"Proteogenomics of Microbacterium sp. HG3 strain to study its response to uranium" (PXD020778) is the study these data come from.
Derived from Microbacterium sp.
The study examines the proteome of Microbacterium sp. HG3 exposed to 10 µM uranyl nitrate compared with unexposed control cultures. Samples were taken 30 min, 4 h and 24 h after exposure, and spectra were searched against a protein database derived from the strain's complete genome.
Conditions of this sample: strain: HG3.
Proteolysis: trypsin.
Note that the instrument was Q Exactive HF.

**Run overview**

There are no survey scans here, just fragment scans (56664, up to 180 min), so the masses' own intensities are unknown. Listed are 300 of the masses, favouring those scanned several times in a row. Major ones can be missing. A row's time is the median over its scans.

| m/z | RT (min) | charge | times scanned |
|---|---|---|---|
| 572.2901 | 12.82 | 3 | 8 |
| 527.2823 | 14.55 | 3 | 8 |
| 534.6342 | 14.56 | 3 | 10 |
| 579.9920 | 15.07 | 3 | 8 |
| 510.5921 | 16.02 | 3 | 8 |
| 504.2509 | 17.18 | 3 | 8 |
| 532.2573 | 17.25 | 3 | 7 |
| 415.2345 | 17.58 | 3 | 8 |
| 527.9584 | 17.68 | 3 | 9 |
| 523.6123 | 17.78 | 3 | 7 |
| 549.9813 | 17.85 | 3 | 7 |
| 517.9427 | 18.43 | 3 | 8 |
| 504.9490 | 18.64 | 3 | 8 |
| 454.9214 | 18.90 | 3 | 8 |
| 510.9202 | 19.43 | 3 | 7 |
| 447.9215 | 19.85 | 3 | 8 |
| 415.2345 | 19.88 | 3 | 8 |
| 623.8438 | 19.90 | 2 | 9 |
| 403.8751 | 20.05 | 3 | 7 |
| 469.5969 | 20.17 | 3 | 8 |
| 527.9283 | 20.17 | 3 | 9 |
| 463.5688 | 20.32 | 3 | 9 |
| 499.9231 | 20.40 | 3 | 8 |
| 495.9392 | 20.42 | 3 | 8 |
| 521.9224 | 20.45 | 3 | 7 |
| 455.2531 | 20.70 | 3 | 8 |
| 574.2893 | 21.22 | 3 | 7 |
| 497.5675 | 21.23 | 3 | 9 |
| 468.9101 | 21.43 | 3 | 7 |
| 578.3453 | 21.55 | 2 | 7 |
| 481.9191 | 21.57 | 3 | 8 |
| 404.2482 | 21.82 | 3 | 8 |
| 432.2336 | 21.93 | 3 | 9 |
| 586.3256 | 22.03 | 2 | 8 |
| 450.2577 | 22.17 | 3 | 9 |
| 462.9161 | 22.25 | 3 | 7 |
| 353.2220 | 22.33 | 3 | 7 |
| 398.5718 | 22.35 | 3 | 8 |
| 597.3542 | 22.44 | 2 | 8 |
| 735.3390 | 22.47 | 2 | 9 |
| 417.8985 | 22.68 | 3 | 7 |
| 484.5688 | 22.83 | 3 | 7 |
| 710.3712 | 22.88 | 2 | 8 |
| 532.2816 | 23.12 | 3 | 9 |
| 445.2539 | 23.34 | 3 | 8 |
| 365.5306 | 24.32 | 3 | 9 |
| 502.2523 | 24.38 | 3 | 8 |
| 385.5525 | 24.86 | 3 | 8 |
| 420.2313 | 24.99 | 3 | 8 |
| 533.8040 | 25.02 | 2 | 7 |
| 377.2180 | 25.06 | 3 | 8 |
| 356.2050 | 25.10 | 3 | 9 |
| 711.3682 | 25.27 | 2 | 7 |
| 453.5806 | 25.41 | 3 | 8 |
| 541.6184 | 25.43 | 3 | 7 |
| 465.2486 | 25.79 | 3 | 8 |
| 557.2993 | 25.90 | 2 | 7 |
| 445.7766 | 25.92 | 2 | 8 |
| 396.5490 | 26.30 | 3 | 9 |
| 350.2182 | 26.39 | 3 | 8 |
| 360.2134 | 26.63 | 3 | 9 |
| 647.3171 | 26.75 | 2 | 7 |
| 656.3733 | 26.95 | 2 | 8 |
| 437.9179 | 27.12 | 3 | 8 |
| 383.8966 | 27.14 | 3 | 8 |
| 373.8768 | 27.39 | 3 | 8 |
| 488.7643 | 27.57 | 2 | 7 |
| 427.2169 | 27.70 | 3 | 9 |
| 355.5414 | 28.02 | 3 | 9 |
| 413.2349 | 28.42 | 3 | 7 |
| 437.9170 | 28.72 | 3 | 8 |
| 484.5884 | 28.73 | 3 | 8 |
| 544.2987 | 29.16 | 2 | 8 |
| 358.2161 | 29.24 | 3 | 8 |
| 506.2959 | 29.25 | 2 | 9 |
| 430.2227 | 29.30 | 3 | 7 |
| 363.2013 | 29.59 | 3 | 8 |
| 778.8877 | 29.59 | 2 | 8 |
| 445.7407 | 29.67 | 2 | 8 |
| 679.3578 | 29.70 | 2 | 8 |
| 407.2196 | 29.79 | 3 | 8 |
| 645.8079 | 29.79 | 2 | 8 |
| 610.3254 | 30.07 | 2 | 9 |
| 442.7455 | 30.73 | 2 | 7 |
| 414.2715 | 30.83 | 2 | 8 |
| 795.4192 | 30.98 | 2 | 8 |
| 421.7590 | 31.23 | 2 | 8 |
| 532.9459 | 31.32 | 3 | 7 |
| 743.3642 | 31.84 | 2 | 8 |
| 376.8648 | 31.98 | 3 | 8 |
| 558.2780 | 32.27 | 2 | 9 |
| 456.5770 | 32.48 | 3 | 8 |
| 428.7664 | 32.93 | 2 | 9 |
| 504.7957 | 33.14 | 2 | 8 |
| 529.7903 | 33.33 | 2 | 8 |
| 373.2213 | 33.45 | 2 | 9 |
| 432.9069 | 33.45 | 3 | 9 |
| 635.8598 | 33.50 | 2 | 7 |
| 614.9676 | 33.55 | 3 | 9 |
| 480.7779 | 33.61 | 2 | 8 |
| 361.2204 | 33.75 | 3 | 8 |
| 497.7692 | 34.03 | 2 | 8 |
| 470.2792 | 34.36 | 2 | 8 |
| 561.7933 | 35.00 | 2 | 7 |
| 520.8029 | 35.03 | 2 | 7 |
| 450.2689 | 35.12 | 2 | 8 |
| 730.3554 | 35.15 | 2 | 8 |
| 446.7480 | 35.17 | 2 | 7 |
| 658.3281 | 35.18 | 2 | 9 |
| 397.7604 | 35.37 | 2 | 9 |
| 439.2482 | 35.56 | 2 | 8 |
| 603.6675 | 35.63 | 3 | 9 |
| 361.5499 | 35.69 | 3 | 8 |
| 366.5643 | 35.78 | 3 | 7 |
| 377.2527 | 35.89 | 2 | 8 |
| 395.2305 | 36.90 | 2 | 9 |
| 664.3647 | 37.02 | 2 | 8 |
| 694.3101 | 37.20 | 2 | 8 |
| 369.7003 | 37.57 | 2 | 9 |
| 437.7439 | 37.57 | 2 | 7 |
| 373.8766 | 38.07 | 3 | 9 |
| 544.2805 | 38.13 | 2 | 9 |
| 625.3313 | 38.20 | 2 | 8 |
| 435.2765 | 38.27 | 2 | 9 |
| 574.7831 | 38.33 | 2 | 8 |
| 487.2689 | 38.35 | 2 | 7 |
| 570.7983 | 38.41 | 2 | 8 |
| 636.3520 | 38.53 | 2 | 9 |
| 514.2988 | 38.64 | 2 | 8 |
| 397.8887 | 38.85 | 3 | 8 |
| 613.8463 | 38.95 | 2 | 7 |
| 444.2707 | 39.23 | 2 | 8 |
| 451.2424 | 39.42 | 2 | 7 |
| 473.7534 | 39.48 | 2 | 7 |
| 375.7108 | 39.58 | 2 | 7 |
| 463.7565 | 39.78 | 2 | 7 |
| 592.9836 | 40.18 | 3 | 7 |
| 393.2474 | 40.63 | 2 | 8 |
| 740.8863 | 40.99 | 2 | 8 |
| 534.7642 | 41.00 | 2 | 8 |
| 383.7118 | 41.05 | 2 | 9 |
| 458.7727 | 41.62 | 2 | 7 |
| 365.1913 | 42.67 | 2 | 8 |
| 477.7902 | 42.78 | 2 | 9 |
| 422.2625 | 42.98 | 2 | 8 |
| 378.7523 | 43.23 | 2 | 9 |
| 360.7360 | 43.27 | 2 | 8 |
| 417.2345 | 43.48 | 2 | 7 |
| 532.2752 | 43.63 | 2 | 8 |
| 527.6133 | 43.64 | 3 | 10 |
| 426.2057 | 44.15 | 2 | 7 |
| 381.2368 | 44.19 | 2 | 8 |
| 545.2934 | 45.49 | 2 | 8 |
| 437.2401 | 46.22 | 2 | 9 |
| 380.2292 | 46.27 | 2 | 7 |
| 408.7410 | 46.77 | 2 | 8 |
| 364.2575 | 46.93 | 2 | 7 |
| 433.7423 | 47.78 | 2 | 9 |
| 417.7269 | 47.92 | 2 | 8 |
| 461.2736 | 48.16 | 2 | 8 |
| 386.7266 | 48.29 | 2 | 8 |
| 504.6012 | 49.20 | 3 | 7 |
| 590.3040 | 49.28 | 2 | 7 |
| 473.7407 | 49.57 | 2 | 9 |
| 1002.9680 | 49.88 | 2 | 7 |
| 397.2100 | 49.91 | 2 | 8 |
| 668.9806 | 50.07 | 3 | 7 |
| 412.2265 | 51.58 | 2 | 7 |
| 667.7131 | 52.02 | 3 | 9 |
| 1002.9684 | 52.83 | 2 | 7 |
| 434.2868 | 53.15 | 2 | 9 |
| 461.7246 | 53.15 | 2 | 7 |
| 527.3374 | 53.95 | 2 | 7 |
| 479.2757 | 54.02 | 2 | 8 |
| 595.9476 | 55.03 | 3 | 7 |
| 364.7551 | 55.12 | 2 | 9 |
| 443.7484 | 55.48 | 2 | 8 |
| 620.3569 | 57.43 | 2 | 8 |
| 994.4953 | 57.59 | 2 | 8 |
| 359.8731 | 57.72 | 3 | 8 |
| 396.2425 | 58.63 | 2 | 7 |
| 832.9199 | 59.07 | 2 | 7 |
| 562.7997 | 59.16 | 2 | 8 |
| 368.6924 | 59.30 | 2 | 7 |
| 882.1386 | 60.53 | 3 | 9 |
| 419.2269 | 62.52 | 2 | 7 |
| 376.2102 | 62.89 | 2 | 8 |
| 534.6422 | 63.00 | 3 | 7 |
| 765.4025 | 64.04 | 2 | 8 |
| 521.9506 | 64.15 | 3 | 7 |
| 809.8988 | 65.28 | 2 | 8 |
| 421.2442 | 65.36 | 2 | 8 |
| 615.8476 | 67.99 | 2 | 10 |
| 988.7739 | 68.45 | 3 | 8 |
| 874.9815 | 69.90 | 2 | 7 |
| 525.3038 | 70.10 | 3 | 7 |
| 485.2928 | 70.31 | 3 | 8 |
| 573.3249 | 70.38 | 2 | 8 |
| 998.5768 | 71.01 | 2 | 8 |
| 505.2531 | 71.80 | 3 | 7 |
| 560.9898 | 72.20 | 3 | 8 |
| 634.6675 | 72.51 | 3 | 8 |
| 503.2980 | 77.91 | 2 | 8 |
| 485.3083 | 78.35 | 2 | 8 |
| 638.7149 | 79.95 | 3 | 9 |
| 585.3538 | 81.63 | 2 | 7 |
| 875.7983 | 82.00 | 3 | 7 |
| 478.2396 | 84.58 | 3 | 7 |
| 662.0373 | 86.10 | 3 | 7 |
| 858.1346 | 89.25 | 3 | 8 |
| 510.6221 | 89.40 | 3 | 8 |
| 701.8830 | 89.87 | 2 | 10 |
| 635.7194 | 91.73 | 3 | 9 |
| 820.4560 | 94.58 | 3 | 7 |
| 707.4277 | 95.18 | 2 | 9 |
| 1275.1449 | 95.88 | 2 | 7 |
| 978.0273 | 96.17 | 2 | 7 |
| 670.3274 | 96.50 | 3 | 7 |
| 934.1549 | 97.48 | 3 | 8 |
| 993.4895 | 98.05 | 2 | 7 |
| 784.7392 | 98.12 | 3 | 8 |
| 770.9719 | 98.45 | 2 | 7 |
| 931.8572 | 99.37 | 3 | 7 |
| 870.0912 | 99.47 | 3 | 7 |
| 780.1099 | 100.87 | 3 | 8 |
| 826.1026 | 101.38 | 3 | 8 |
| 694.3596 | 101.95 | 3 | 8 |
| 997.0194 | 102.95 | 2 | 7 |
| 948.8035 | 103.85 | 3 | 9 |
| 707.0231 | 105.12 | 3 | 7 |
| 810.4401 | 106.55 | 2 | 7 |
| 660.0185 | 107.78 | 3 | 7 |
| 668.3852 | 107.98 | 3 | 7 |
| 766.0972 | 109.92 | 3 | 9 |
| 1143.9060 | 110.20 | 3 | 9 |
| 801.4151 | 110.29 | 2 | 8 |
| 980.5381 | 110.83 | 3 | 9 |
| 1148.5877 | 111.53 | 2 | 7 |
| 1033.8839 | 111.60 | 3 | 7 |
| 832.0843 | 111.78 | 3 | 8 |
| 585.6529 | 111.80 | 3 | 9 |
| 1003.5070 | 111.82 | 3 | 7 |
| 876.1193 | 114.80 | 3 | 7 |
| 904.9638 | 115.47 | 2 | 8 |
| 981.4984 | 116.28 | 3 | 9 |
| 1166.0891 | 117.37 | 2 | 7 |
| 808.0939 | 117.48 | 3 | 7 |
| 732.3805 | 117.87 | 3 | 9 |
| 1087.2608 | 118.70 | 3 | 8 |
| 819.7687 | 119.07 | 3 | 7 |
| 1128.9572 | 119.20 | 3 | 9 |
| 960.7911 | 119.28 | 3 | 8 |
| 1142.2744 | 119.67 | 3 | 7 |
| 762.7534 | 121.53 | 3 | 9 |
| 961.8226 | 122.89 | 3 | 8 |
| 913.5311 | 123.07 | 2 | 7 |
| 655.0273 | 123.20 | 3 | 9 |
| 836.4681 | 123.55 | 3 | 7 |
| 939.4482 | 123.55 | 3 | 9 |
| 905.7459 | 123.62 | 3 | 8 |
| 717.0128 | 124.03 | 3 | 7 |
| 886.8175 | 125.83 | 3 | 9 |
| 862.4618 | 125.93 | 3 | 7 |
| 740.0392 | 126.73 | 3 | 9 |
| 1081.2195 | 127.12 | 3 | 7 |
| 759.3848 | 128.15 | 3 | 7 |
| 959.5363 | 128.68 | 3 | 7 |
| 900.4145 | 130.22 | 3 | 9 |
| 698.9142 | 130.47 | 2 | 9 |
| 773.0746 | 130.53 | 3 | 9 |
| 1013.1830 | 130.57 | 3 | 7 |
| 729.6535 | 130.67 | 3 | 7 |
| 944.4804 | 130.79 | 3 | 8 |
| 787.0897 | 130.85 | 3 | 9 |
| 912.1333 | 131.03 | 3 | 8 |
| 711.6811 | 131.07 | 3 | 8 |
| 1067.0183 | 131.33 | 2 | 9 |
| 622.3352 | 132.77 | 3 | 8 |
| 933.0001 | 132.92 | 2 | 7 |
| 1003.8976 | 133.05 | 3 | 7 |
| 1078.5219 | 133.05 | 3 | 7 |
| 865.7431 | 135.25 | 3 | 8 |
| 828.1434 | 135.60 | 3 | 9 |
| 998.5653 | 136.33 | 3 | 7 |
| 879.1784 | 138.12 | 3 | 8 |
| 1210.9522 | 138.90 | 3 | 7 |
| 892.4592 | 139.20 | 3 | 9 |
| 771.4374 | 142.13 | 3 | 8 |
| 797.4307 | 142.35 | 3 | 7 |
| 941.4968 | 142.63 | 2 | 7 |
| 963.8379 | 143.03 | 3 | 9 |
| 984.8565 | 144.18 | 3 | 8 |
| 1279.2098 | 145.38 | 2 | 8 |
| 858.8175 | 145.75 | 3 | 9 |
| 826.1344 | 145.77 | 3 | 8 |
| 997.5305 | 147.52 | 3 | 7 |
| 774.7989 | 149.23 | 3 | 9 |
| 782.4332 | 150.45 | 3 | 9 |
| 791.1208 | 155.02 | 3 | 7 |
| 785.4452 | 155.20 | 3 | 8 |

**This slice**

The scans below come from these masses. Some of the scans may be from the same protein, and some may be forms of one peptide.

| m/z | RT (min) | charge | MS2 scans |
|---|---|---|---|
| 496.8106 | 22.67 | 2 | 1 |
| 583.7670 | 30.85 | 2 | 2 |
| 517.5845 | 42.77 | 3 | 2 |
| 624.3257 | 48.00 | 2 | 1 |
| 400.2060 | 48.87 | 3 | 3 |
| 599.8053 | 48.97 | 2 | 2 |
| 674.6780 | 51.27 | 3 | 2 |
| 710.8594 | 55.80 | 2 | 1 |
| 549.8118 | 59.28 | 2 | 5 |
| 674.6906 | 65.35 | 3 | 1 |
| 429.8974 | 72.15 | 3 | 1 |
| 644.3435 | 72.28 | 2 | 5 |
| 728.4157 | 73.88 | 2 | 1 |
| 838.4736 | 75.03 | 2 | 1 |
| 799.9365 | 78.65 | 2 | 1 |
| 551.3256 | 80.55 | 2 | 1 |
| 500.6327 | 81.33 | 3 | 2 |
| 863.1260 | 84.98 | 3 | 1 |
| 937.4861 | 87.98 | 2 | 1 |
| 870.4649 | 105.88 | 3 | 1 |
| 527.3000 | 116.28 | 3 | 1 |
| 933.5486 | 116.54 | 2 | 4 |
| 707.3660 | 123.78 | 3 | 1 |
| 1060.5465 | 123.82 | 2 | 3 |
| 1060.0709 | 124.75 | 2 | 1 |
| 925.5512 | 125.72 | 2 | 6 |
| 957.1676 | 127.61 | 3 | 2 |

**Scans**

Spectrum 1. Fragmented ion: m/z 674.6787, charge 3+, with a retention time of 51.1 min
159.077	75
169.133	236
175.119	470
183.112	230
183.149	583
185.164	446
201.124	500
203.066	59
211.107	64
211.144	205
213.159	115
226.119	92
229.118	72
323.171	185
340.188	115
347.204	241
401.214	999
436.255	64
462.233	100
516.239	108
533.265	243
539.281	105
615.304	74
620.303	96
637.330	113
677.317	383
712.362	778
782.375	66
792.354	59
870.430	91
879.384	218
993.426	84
Leading candidate: LVPIEQAQDGTGTPVDPER
Reliability: 90%
Other possibilities: none in contention
Assigned peaks: int(GT) at 159.077, y1 at 175.119, int(PI-CO) at 183.149, a2 at 185.164, int(PI) at 211.144, b2 at 213.159, int(PIE) at 340.188, y3 at 401.214, y4 at 516.239, int(PIEQA) at 539.281, y5 at 615.304, y6 at 712.362, y8 at 870.430

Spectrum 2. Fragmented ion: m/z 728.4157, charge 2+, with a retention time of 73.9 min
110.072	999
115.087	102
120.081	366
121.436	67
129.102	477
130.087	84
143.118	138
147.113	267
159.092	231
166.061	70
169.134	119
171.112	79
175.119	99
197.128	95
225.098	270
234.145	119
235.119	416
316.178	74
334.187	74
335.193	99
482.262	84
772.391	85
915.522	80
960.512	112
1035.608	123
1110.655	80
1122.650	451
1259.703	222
Leading candidate: VPHSVLVELFTSK
Reliability: 99%
Other possibilities: none in contention
Assigned peaks: imm H at 110.072, imm F at 120.081, y1-H2O at 129.102, y1-NH3 at 130.087, y1 at 147.113, a2 at 169.134, b2 at 197.128, int(HS) at 225.098, y2 at 234.145, int(PH) at 235.119, b3-H2O at 316.178, b3 at 334.187, y3 at 335.193, y4 at 482.262, y9 at 1035.608, y10 at 1122.650, y11 at 1259.703

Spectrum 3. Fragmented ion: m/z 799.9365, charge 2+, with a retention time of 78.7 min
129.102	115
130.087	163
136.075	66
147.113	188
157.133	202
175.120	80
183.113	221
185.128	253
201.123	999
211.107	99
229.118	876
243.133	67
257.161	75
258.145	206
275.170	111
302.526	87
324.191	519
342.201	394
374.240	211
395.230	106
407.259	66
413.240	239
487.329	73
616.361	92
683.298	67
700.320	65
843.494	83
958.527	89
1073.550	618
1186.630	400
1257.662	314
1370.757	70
Leading candidate: EVLAIDDNLELVQK
Reliability: 99%
Other possibilities: none in contention
Assigned peaks: y1-H2O at 129.102, y1-NH3 at 130.087, y1 at 147.113, int(LA-CO) at 157.133, int(LA) at 185.128, a2 at 201.123, b2-H2O at 211.107, b2 at 229.118, int(LE) at 243.133, y2-H2O at 257.161, y2-NH3 at 258.145, y2 at 275.170, b3-H2O at 324.191, b3 at 342.201, y3 at 374.240, b4-H2O at 395.230, b4 at 413.240, y4 at 487.329, y5 at 616.361, y7 at 843.494, y8 at 958.527, y9 at 1073.550, y10 at 1186.630, y11 at 1257.662, y12 at 1370.757

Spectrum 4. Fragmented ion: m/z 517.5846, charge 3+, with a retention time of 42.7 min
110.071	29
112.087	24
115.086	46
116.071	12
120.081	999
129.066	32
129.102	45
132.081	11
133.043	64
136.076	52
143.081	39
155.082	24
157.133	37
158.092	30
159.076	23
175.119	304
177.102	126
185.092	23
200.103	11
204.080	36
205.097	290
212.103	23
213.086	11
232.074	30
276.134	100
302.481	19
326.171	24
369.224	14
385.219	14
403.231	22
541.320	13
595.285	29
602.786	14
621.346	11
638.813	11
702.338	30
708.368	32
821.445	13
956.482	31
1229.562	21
Leading candidate: FGAAC(+57.02)AGELDRLDR
Reliability: 90%
Other possibilities: none in contention
Assigned peaks: imm R-NH3 at 112.087, int(AA-CO) at 115.086, imm F at 120.081, int(GA) at 129.066, imm C(cam) at 133.043, int(AA) at 143.081, y1-NH3 at 158.092, y1 at 175.119, a2 at 177.102, int(GAA) at 200.103, int(AC(+57.02)-CO) at 204.080, b2 at 205.097, int(AC(+57.02)) at 232.074, b3 at 276.134, y3-H2O at 385.219, y3 at 403.231, y4-H2O at 541.320, y10++ at 602.786, y13++ at 702.338, y8-NH3 at 956.482

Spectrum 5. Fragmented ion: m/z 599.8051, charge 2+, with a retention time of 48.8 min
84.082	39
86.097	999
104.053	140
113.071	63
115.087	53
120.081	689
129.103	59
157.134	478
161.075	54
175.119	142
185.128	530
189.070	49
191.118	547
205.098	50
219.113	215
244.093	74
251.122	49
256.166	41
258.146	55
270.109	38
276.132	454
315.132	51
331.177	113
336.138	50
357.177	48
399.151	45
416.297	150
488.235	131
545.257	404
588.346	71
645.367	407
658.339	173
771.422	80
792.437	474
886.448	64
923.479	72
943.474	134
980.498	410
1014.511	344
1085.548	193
Leading candidate: AFGMFGGDKLR
Reliability: 99%
Other possibilities: none in contention
Assigned peaks: imm K-NH3 at 84.082, imm L/I at 86.097, imm M at 104.053, imm F at 120.081, int(GM-CO) at 161.075, y1 at 175.119, int(GM) at 189.070, a2 at 191.118, int(FG) at 205.098, b2 at 219.113, b3 at 276.132, int(FGM) at 336.138, y3 at 416.297, y5 at 588.346, y6 at 645.367, y7 at 792.437, y8 at 923.479, y9 at 980.498
Probable co-eluting peptide: IAAGDLLGPDEK/2 at m/z 599.82, with b2 at 185.128, b3 at 256.166, y4 at 488.235, y5 at 545.257, y6 at 658.339, y7 at 771.422, y8 at 886.448, y9 at 943.474, y10 at 1014.511, y11 at 1085.548

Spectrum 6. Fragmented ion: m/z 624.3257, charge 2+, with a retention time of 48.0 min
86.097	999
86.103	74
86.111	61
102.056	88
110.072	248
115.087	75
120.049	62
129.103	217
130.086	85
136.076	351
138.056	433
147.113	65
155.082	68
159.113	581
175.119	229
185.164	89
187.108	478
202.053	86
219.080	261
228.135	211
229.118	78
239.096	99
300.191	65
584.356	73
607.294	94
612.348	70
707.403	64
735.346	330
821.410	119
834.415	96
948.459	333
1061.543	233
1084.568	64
Leading candidate: SVLNVQEMTAR
Reliability: 99%
Other possibilities: none in contention
Assigned peaks: imm L/I at 86.097, imm E at 102.056, a2 at 159.113, y1 at 175.119, b2 at 187.108, int(LN) at 228.135, b3 at 300.191, y6 at 735.346, y7 at 834.415, y8 at 948.459, y9 at 1061.543

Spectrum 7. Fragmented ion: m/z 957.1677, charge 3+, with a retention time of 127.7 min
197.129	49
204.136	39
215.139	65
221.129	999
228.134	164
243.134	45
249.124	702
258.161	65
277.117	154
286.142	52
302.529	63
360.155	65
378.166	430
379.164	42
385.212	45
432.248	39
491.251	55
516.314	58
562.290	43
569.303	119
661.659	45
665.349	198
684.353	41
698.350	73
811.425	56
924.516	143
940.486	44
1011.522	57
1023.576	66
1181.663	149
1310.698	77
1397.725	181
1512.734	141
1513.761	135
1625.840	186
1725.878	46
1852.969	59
Leading candidate: TFEIAADGIVQVLDSEGTVLIEHEVGK
Reliability: 99%
Other possibilities: none in contention
Assigned peaks: y2 at 204.136, int(EI-CO) at 215.139, a2 at 221.129, int(VQ) at 228.134, int(EI) at 243.134, b2 at 249.124, int(FE) at 277.117, int(DGI) at 286.142, b3-H2O at 360.155, b3 at 378.166, y4 at 432.248, b4 at 491.251, b5 at 562.290, y5 at 569.303, y6 at 698.350, y7 at 811.425, y8 at 924.516, y9 at 1023.576, y11 at 1181.663, y12 at 1310.698, y13 at 1397.725, y14 at 1512.734, y15 at 1625.840, y17 at 1852.969

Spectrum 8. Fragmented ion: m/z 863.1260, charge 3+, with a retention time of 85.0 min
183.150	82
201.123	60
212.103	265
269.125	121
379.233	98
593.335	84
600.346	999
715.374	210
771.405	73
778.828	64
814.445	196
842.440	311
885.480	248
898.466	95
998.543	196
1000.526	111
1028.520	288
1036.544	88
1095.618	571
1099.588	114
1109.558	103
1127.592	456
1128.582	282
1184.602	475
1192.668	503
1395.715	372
Leading candidate: GEDRLTVAWVGPNPPLAVDPTGAVR
Reliability: 90%
Other possibilities: none in contention
Assigned peaks: int(TV) at 201.123, int(PN) at 212.103, int(GPN) at 269.125, int(PPLA) at 379.233, int(PPLAVD) at 593.335, y6 at 600.346, y7 at 715.374, b7 at 771.405, y8 at 814.445, b8 at 842.440, y9 at 885.480, y20-NH3++ at 1000.526, b9 at 1028.520, y11 at 1095.618, a10 at 1099.588, b10 at 1127.592, b11 at 1184.602, y12 at 1192.668, b13 at 1395.715

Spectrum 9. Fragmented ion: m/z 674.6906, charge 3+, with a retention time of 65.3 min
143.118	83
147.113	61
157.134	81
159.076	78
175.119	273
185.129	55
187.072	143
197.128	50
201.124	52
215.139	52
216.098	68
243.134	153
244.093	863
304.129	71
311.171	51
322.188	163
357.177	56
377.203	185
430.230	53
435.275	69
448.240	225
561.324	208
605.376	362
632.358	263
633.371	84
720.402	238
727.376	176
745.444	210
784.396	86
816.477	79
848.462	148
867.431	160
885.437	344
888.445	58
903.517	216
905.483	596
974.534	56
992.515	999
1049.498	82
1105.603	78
Leading candidate: VAIRDGN(+0.98)GTYASALAIATEK
Reliability: 90%
Other possibilities: none in contention
Assigned peaks: a2 at 143.118, y1 at 147.113, y3 at 377.203, y4-H2O at 430.230, y4 at 448.240, y5 at 561.324, y6 at 632.358, b7 at 727.376, y7 at 745.444, b8 at 784.396, y8 at 816.477, b9-H2O at 867.431, b9 at 885.437, y9 at 903.517, y10 at 974.534

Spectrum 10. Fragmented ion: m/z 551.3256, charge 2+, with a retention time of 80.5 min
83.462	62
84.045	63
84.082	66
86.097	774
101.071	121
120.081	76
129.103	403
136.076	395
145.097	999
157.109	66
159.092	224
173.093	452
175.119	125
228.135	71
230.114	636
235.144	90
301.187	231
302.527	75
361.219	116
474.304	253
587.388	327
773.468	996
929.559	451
Leading candidate: TAGVWLLSVR
Reliability: 99%
Other possibilities: none in contention
Assigned peaks: imm L/I at 86.097, a2 at 145.097, y1-H2O at 157.109, imm W at 159.092, b2 at 173.093, y1 at 175.119, int(AGV) at 228.135, b3 at 230.114, y3 at 361.219, y4 at 474.304, y5 at 587.388, y6 at 773.468, y8 at 929.559

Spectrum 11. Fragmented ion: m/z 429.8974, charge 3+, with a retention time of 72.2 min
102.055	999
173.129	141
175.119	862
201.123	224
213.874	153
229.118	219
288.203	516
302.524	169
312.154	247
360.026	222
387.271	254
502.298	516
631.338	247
Leading candidate: LDTVEVEDVLR
Reliability: 99%
Other possibilities: none in contention
Assigned peaks: imm E at 102.055, y1 at 175.119, a2 at 201.123, b2 at 229.118, y2 at 288.203, b3-H2O at 312.154, y3 at 387.271, y4 at 502.298, y5 at 631.338

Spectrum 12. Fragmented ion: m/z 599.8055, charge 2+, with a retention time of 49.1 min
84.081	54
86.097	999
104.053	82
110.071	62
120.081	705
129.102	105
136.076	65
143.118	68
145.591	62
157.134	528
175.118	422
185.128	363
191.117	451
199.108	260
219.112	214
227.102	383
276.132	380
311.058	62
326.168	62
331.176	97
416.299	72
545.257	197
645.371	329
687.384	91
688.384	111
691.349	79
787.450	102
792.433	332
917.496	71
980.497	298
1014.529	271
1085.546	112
Same precursor as scan 5 and at about the same time. The peaks in common include that scan's b2, b3, y1, y3, y6, y7 and y9.
Leading candidate: AFGMFGGDKLR
Reliability: 99%
Other possibilities: none in contention
Assigned peaks: imm K-NH3 at 84.081, imm L/I at 86.097, imm M at 104.053, imm F at 120.081, y1 at 175.118, a2 at 191.117, b2 at 219.112, b3 at 276.132, y3 at 416.299, y6 at 645.371, y7 at 792.433, y9 at 980.497

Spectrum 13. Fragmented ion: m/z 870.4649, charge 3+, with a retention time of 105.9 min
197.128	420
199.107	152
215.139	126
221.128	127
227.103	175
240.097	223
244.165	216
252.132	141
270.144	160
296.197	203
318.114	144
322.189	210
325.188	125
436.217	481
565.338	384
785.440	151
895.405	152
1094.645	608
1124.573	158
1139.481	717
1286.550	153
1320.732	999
Leading candidate: PTAPVVLESM(+15.99)TFPEPVIEVAIEPK
Reliability: 90%
Other possibilities: none in contention
Assigned peaks: int(PV) at 197.128, b2 at 199.107, int(PE) at 227.103, y2 at 244.165, b3-H2O at 252.132, b3 at 270.144, int(PVV) at 296.197, b6 at 565.338, y7 at 785.440, y10 at 1094.645, b11-H2O at 1124.573, y12 at 1320.732

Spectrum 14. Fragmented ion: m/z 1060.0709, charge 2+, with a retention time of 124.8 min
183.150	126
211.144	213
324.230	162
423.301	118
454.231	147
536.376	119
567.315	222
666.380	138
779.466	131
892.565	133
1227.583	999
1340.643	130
Leading candidate: GADPLIVLIPGVGMFSYGANK
Reliability: 90%
Other possibilities: none in contention
Assigned peaks: int(PL-CO) at 183.150, int(PL) at 211.144, int(PLI) at 324.230, b5 at 454.231, b6 at 567.315, b7 at 666.380, b8 at 779.466, b9 at 892.565, y12 at 1227.583

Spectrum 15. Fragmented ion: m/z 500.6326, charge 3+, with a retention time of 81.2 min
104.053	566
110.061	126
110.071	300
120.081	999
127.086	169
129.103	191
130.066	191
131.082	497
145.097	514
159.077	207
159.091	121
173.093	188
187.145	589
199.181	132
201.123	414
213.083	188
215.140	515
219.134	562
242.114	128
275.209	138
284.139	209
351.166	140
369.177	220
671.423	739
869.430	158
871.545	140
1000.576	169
Leading candidate: ATTLIESLPWLKK
Reliability: 90%
Other possibilities: none in contention
Assigned peaks: y1-H2O at 129.103, a2 at 145.097, imm W at 159.091, b2 at 173.093, y2 at 275.209, y5 at 671.423, y7 at 871.545

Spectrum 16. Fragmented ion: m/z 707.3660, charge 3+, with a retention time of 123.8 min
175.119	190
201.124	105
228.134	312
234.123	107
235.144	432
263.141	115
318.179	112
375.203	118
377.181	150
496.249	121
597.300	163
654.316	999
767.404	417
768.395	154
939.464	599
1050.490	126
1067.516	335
Leading candidate: YVNFLFGLVQGDLGTYSAR
Reliability: 99%
Other possibilities: none in contention
Assigned peaks: y1 at 175.119, int(VQ) at 228.134, a2 at 235.144, b2 at 263.141, int(LFG) at 318.179, y7-H2O++ at 375.203, b3 at 377.181, y4 at 496.249, y5 at 597.300, y6 at 654.316, y7 at 767.404, y9 at 939.464, y10-NH3 at 1050.490, y10 at 1067.516

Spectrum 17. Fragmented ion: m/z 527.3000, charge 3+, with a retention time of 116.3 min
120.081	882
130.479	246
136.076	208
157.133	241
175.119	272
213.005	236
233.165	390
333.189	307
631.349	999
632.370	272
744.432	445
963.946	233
Leading candidate: FIAIEYVIGQLSAR
Reliability: 90%
Other possibilities: none in contention
Assigned peaks: imm F at 120.081, imm Y at 136.076, y1 at 175.119, a2 at 233.165, y3 at 333.189, y6 at 631.349, y7 at 744.432

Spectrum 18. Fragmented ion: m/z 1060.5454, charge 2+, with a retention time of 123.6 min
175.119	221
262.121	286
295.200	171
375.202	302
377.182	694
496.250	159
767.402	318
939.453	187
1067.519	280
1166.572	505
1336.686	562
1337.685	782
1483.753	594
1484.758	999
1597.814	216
Same neutral mass as scan 16, at another charge and at about the same time. Recurring here: that scan's b3, y1, y4, y7, y9 and y10.
Leading candidate: YVNFLFGLVQGDLGTYSAR
Reliability: 99%
Other possibilities: none in contention
Assigned peaks: y1 at 175.119, int(NF) at 262.121, int(NFL) at 375.202, b3 at 377.182, y4 at 496.250, y7 at 767.402, y9 at 939.453, y10 at 1067.519, y11 at 1166.572, y13 at 1336.686, y13 isotope at 1337.685, y14 at 1483.753, y14 isotope at 1484.758

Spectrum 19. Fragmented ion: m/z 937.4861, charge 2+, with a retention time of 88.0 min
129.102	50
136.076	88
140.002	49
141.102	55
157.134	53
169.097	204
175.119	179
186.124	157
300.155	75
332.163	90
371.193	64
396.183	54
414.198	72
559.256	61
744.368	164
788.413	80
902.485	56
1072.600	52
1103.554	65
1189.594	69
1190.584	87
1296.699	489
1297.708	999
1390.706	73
Leading candidate: TGSPAYPGAAVLGVEAAWR at M+1
Reliability: 35%
Other possibilities: something else, probability 65%
Assigned peaks: imm Y at 136.076, y1 at 175.119, int(VEA) at 300.155, int(PAY) at 332.163, int(VEAA) at 371.193, b5-H2O at 396.183, b5 at 414.198, b6-H2O at 559.256, y7 at 788.413, y13 at 1296.699, y13 isotope at 1297.708

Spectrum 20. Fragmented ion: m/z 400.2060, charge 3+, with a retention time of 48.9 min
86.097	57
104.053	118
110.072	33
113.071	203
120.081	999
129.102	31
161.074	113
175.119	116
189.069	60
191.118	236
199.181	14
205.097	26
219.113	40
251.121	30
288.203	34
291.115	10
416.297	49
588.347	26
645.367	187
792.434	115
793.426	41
The same neutral mass as scan 12, in a different charge state and at about the same time. Recurring here: scan 12's b2, y1, y3, y6 and y7.
Leading candidate: AFGMFGGDKLR
Reliability: 99%
Other possibilities: none in contention
Assigned peaks: imm L/I at 86.097, imm M at 104.053, imm F at 120.081, int(GM-CO) at 161.074, y1 at 175.119, int(GM) at 189.069, a2 at 191.118, int(FG) at 205.097, b2 at 219.113, y2 at 288.203, y3 at 416.297, y5 at 588.347, y6 at 645.367, y7 at 792.434

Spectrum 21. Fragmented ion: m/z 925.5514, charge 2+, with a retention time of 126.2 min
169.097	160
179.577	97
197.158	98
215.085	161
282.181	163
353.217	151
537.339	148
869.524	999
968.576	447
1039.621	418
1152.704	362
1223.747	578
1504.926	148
Leading candidate: MTLPAIALAVPVIGQLSR
Reliability: 90%
Other possibilities: none in contention
Assigned peaks: int(PA) at 169.097, b2-H2O at 215.085, int(LPA) at 282.181, int(PAIA) at 353.217, int(PAIALA) at 537.339, y8 at 869.524, y9 at 968.576, y10 at 1039.621, y11 at 1152.704, y12 at 1223.747, y15 at 1504.926

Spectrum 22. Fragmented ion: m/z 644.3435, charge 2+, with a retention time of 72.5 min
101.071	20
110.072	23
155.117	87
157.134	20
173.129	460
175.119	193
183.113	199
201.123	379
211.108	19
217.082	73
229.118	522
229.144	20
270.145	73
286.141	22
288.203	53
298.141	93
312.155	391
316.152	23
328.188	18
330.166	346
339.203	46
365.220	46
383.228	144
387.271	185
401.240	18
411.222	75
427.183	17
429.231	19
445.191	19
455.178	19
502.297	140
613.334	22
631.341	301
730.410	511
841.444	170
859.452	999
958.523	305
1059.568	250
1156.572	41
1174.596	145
Same neutral mass as scan 11, at another charge and at about the same time. Shared peaks include that scan's b2, y1, y2, y3, y4 and y5.
Leading candidate: LDTVEVEDVLR
Reliability: 99%
Other possibilities: none in contention
Assigned peaks: y1 at 175.119, a2 at 201.123, b2-H2O at 211.108, int(DT) at 217.082, b2 at 229.118, y2 at 288.203, int(DTV-H2O) at 298.141, b3-H2O at 312.155, int(DTV) at 316.152, int(VEV) at 328.188, b3 at 330.166, y3 at 387.271, a4 at 401.240, b4-H2O at 411.222, b4 at 429.231, int(DTVE) at 445.191, y4 at 502.297, y5-H2O at 613.334, y5 at 631.341, y6 at 730.410, y7-H2O at 841.444, y7 at 859.452, y8 at 958.523, y9 at 1059.568, y10 at 1174.596

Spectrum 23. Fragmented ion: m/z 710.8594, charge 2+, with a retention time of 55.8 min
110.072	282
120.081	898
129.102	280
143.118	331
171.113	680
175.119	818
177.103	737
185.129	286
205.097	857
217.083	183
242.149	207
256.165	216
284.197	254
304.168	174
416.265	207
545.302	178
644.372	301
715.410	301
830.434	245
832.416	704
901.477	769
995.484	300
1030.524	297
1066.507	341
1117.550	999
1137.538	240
Leading candidate: GFVSEADAVELQR
Reliability: 99%
Other possibilities: none in contention
Assigned peaks: imm F at 120.081, int(AV-CO) at 143.118, int(AV) at 171.113, y1 at 175.119, a2 at 177.103, b2 at 205.097, int(SE) at 217.083, int(LQ) at 242.149, b3 at 304.168, y3 at 416.265, y4 at 545.302, y5 at 644.372, y6 at 715.410, y7 at 830.434, y8 at 901.477, y9 at 1030.524, y10 at 1117.550

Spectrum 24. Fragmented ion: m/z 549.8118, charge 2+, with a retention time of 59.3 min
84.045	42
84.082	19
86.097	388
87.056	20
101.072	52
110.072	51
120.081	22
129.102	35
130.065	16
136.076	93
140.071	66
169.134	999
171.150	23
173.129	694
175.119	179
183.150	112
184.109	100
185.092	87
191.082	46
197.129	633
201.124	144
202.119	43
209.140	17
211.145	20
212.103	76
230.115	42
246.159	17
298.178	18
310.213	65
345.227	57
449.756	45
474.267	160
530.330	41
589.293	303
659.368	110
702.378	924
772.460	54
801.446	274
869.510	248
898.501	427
Leading candidate: SLPVIDEVAR
Reliability: 99%
Other possibilities: none in contention
Assigned peaks: imm E-H2O at 84.045, imm L/I at 86.097, int(PV-CO) at 169.134, a2 at 173.129, y1 at 175.119, int(LP-CO) at 183.150, int(PV) at 197.129, b2 at 201.124, int(LP) at 211.145, y2 at 246.159, b3 at 298.178, int(LPV) at 310.213, y3 at 345.227, y8++ at 449.756, y4 at 474.267, y5 at 589.293, y6 at 702.378, y7 at 801.446, y8 at 898.501

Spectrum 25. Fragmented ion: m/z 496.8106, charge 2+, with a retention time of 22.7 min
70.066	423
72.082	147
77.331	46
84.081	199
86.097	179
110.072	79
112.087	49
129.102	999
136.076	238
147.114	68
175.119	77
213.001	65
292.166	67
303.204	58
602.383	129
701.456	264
Leading candidate: YKVTVVGVK
Reliability: 99%
Other possibilities: none in contention
Assigned peaks: imm V at 72.082, imm K-NH3 at 84.081, y1-H2O at 129.102, imm Y at 136.076, y1 at 147.114, b2 at 292.166, y3 at 303.204, y6 at 602.383, y7 at 701.456

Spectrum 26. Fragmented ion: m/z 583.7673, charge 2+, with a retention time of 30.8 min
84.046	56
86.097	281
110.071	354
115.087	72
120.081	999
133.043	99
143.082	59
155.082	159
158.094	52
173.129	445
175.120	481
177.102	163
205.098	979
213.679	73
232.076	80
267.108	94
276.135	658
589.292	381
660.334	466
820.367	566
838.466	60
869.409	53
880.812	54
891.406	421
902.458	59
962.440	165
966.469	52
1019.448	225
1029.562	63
Against scan 4, the neutral mass is about 384.21 Da lighter. Recurring here: that scan's b2, b3 and y1.
Leading candidate: FGAAC(+57.02)AGELDR
Reliability: 99%
Other possibilities: none in contention
Assigned peaks: imm E-H2O at 84.046, imm L/I at 86.097, int(AA-CO) at 115.087, imm F at 120.081, imm C(cam) at 133.043, int(AA) at 143.082, y1-NH3 at 158.094, y1 at 175.120, a2 at 177.102, b2 at 205.098, int(AC(+57.02)) at 232.076, b3 at 276.135, y5 at 589.292, y6 at 660.334, y7 at 820.367, y8 at 891.406, y9 at 962.440

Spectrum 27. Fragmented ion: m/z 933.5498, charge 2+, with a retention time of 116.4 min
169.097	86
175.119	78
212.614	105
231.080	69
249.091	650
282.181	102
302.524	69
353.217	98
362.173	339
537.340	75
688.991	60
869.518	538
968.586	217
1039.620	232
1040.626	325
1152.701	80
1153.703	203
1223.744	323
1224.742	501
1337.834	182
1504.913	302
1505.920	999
Against scan 21, this peptide measures about 16.00 Da heavier. The peaks in common include scan 21's y8, y9, y10, y11, y12 and y15.
Leading candidate: M(+15.99)TLPAIALAVPVIGQLSR
Reliability: 90%
Other possibilities: none in contention
Assigned peaks: int(PA) at 169.097, y1 at 175.119, b2-H2O at 231.080, b2 at 249.091, int(LPA) at 282.181, int(PAIA) at 353.217, b3 at 362.173, int(PAIALA) at 537.340, y8 at 869.518, y9 at 968.586, y10 at 1039.620, y11 at 1152.701, y12 at 1223.744, y15 at 1504.913

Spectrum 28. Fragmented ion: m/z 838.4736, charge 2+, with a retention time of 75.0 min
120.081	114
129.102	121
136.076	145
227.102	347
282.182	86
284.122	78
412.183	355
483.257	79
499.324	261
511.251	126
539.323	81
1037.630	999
Leading candidate: GAPEGQVPTINLPAIAK
Reliability: 60%
Other possibilities: something else, probability 40%
Assigned peaks: y1-H2O at 129.102, int(PE) at 227.102, int(LPA) at 282.182, int(PEG) at 284.122, b5 at 412.183, y5 at 499.324, int(PEGQV) at 511.251, int(PTINL) at 539.323, y10 at 1037.630

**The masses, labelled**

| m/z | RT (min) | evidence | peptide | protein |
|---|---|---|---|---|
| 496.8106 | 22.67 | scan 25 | YKVTVVGVK | TrkA family potassium uptake protein (A0ACD4B7L0) |
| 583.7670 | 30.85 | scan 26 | FGAAC(+57.02)AGELDR | TrkA family potassium uptake protein (A0ACD4B7L0) |
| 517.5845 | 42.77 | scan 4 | FGAAC(+57.02)AGELDRLDR | TrkA family potassium uptake protein (A0ACD4B7L0) |
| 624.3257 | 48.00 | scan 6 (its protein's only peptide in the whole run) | SVLNVQEMTAR | Rhamnose isomerase (A0A147F099) (rests on one peptide) |
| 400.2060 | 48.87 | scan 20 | AFGMFGGDKLR | - |
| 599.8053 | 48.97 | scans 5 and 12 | AFGMFGGDKLR | - |
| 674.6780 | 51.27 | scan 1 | LVPIEQAQDGTGTPVDPER | - |
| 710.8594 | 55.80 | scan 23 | GFVSEADAVELQR | - |
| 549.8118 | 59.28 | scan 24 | SLPVIDEVAR | ABC transporter permease (A0A4Y4B4H9) |
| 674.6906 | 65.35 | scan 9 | VAIRDGN(+0.98)GTYASALAIATEK | - |
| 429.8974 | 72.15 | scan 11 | LDTVEVEDVLR | - |
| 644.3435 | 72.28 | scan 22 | LDTVEVEDVLR | - |
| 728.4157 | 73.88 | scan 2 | VPHSVLVELFTSK | argB |
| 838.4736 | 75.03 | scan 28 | GAPEGQVPTINLPAIAK (uncertain) | - |
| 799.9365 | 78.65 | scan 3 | EVLAIDDNLELVQK | TrkA family potassium uptake protein (A0ACD4B7L0) |
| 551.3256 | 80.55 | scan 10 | TAGVWLLSVR | - |
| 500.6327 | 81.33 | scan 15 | ATTLIESLPWLKK | argB |
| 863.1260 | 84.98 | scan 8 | GEDRLTVAWVGPNPPLAVDPTGAVR | - |
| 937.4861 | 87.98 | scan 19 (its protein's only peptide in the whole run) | TGSPAYPGAAVLGVEAAWR at M+1 (only a guess) | nnrD, if the peptide is right (rests on one peptide) |
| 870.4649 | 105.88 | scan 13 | PTAPVVLESM(+15.99)TFPEPVIEVAIEPK | - |
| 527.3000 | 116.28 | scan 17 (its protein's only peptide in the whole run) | FIAIEYVIGQLSAR | Glycosyltransferase family 2 protein (A0AAD3X2X5) (rests on one peptide) |
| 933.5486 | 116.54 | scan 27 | M(+15.99)TLPAIALAVPVIGQLSR | ABC transporter permease (A0A4Y4B4H9) |
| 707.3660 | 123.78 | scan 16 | YVNFLFGLVQGDLGTYSAR | ABC transporter permease (A0A4Y4B4H9) |
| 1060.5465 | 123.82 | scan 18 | YVNFLFGLVQGDLGTYSAR | ABC transporter permease (A0A4Y4B4H9) |
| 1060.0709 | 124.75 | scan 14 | GADPLIVLIPGVGMFSYGANK | - |
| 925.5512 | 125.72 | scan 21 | MTLPAIALAVPVIGQLSR | ABC transporter permease (A0A4Y4B4H9) |
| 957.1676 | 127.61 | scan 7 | TFEIAADGIVQVLDSEGTVLIEHEVGK | - |

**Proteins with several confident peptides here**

- Scans 2 and 15: 2 peptides of Acetylglutamate kinase (argB, A0ACD4B9X3, Microbacterium maritypicum). These scans cover residues 16-28 and 278-290 of its 305 residues.
- Scans 3, 4, 25 and 26: 4 peptides of TrkA family potassium uptake protein (NMQ05_03625, A0ACD4B7L0, Microbacterium maritypicum). These scans cover residues 19-46 and 177-185 of its 223 residues.
- Scans 16, 18, 21, 24 and 27: 3 peptides of ABC transporter permease (MLI01_02750, A0A4Y4B4H9, Microbacterium maritypicum). These scans cover residues 68-96 and 185-202 of its 318 residues.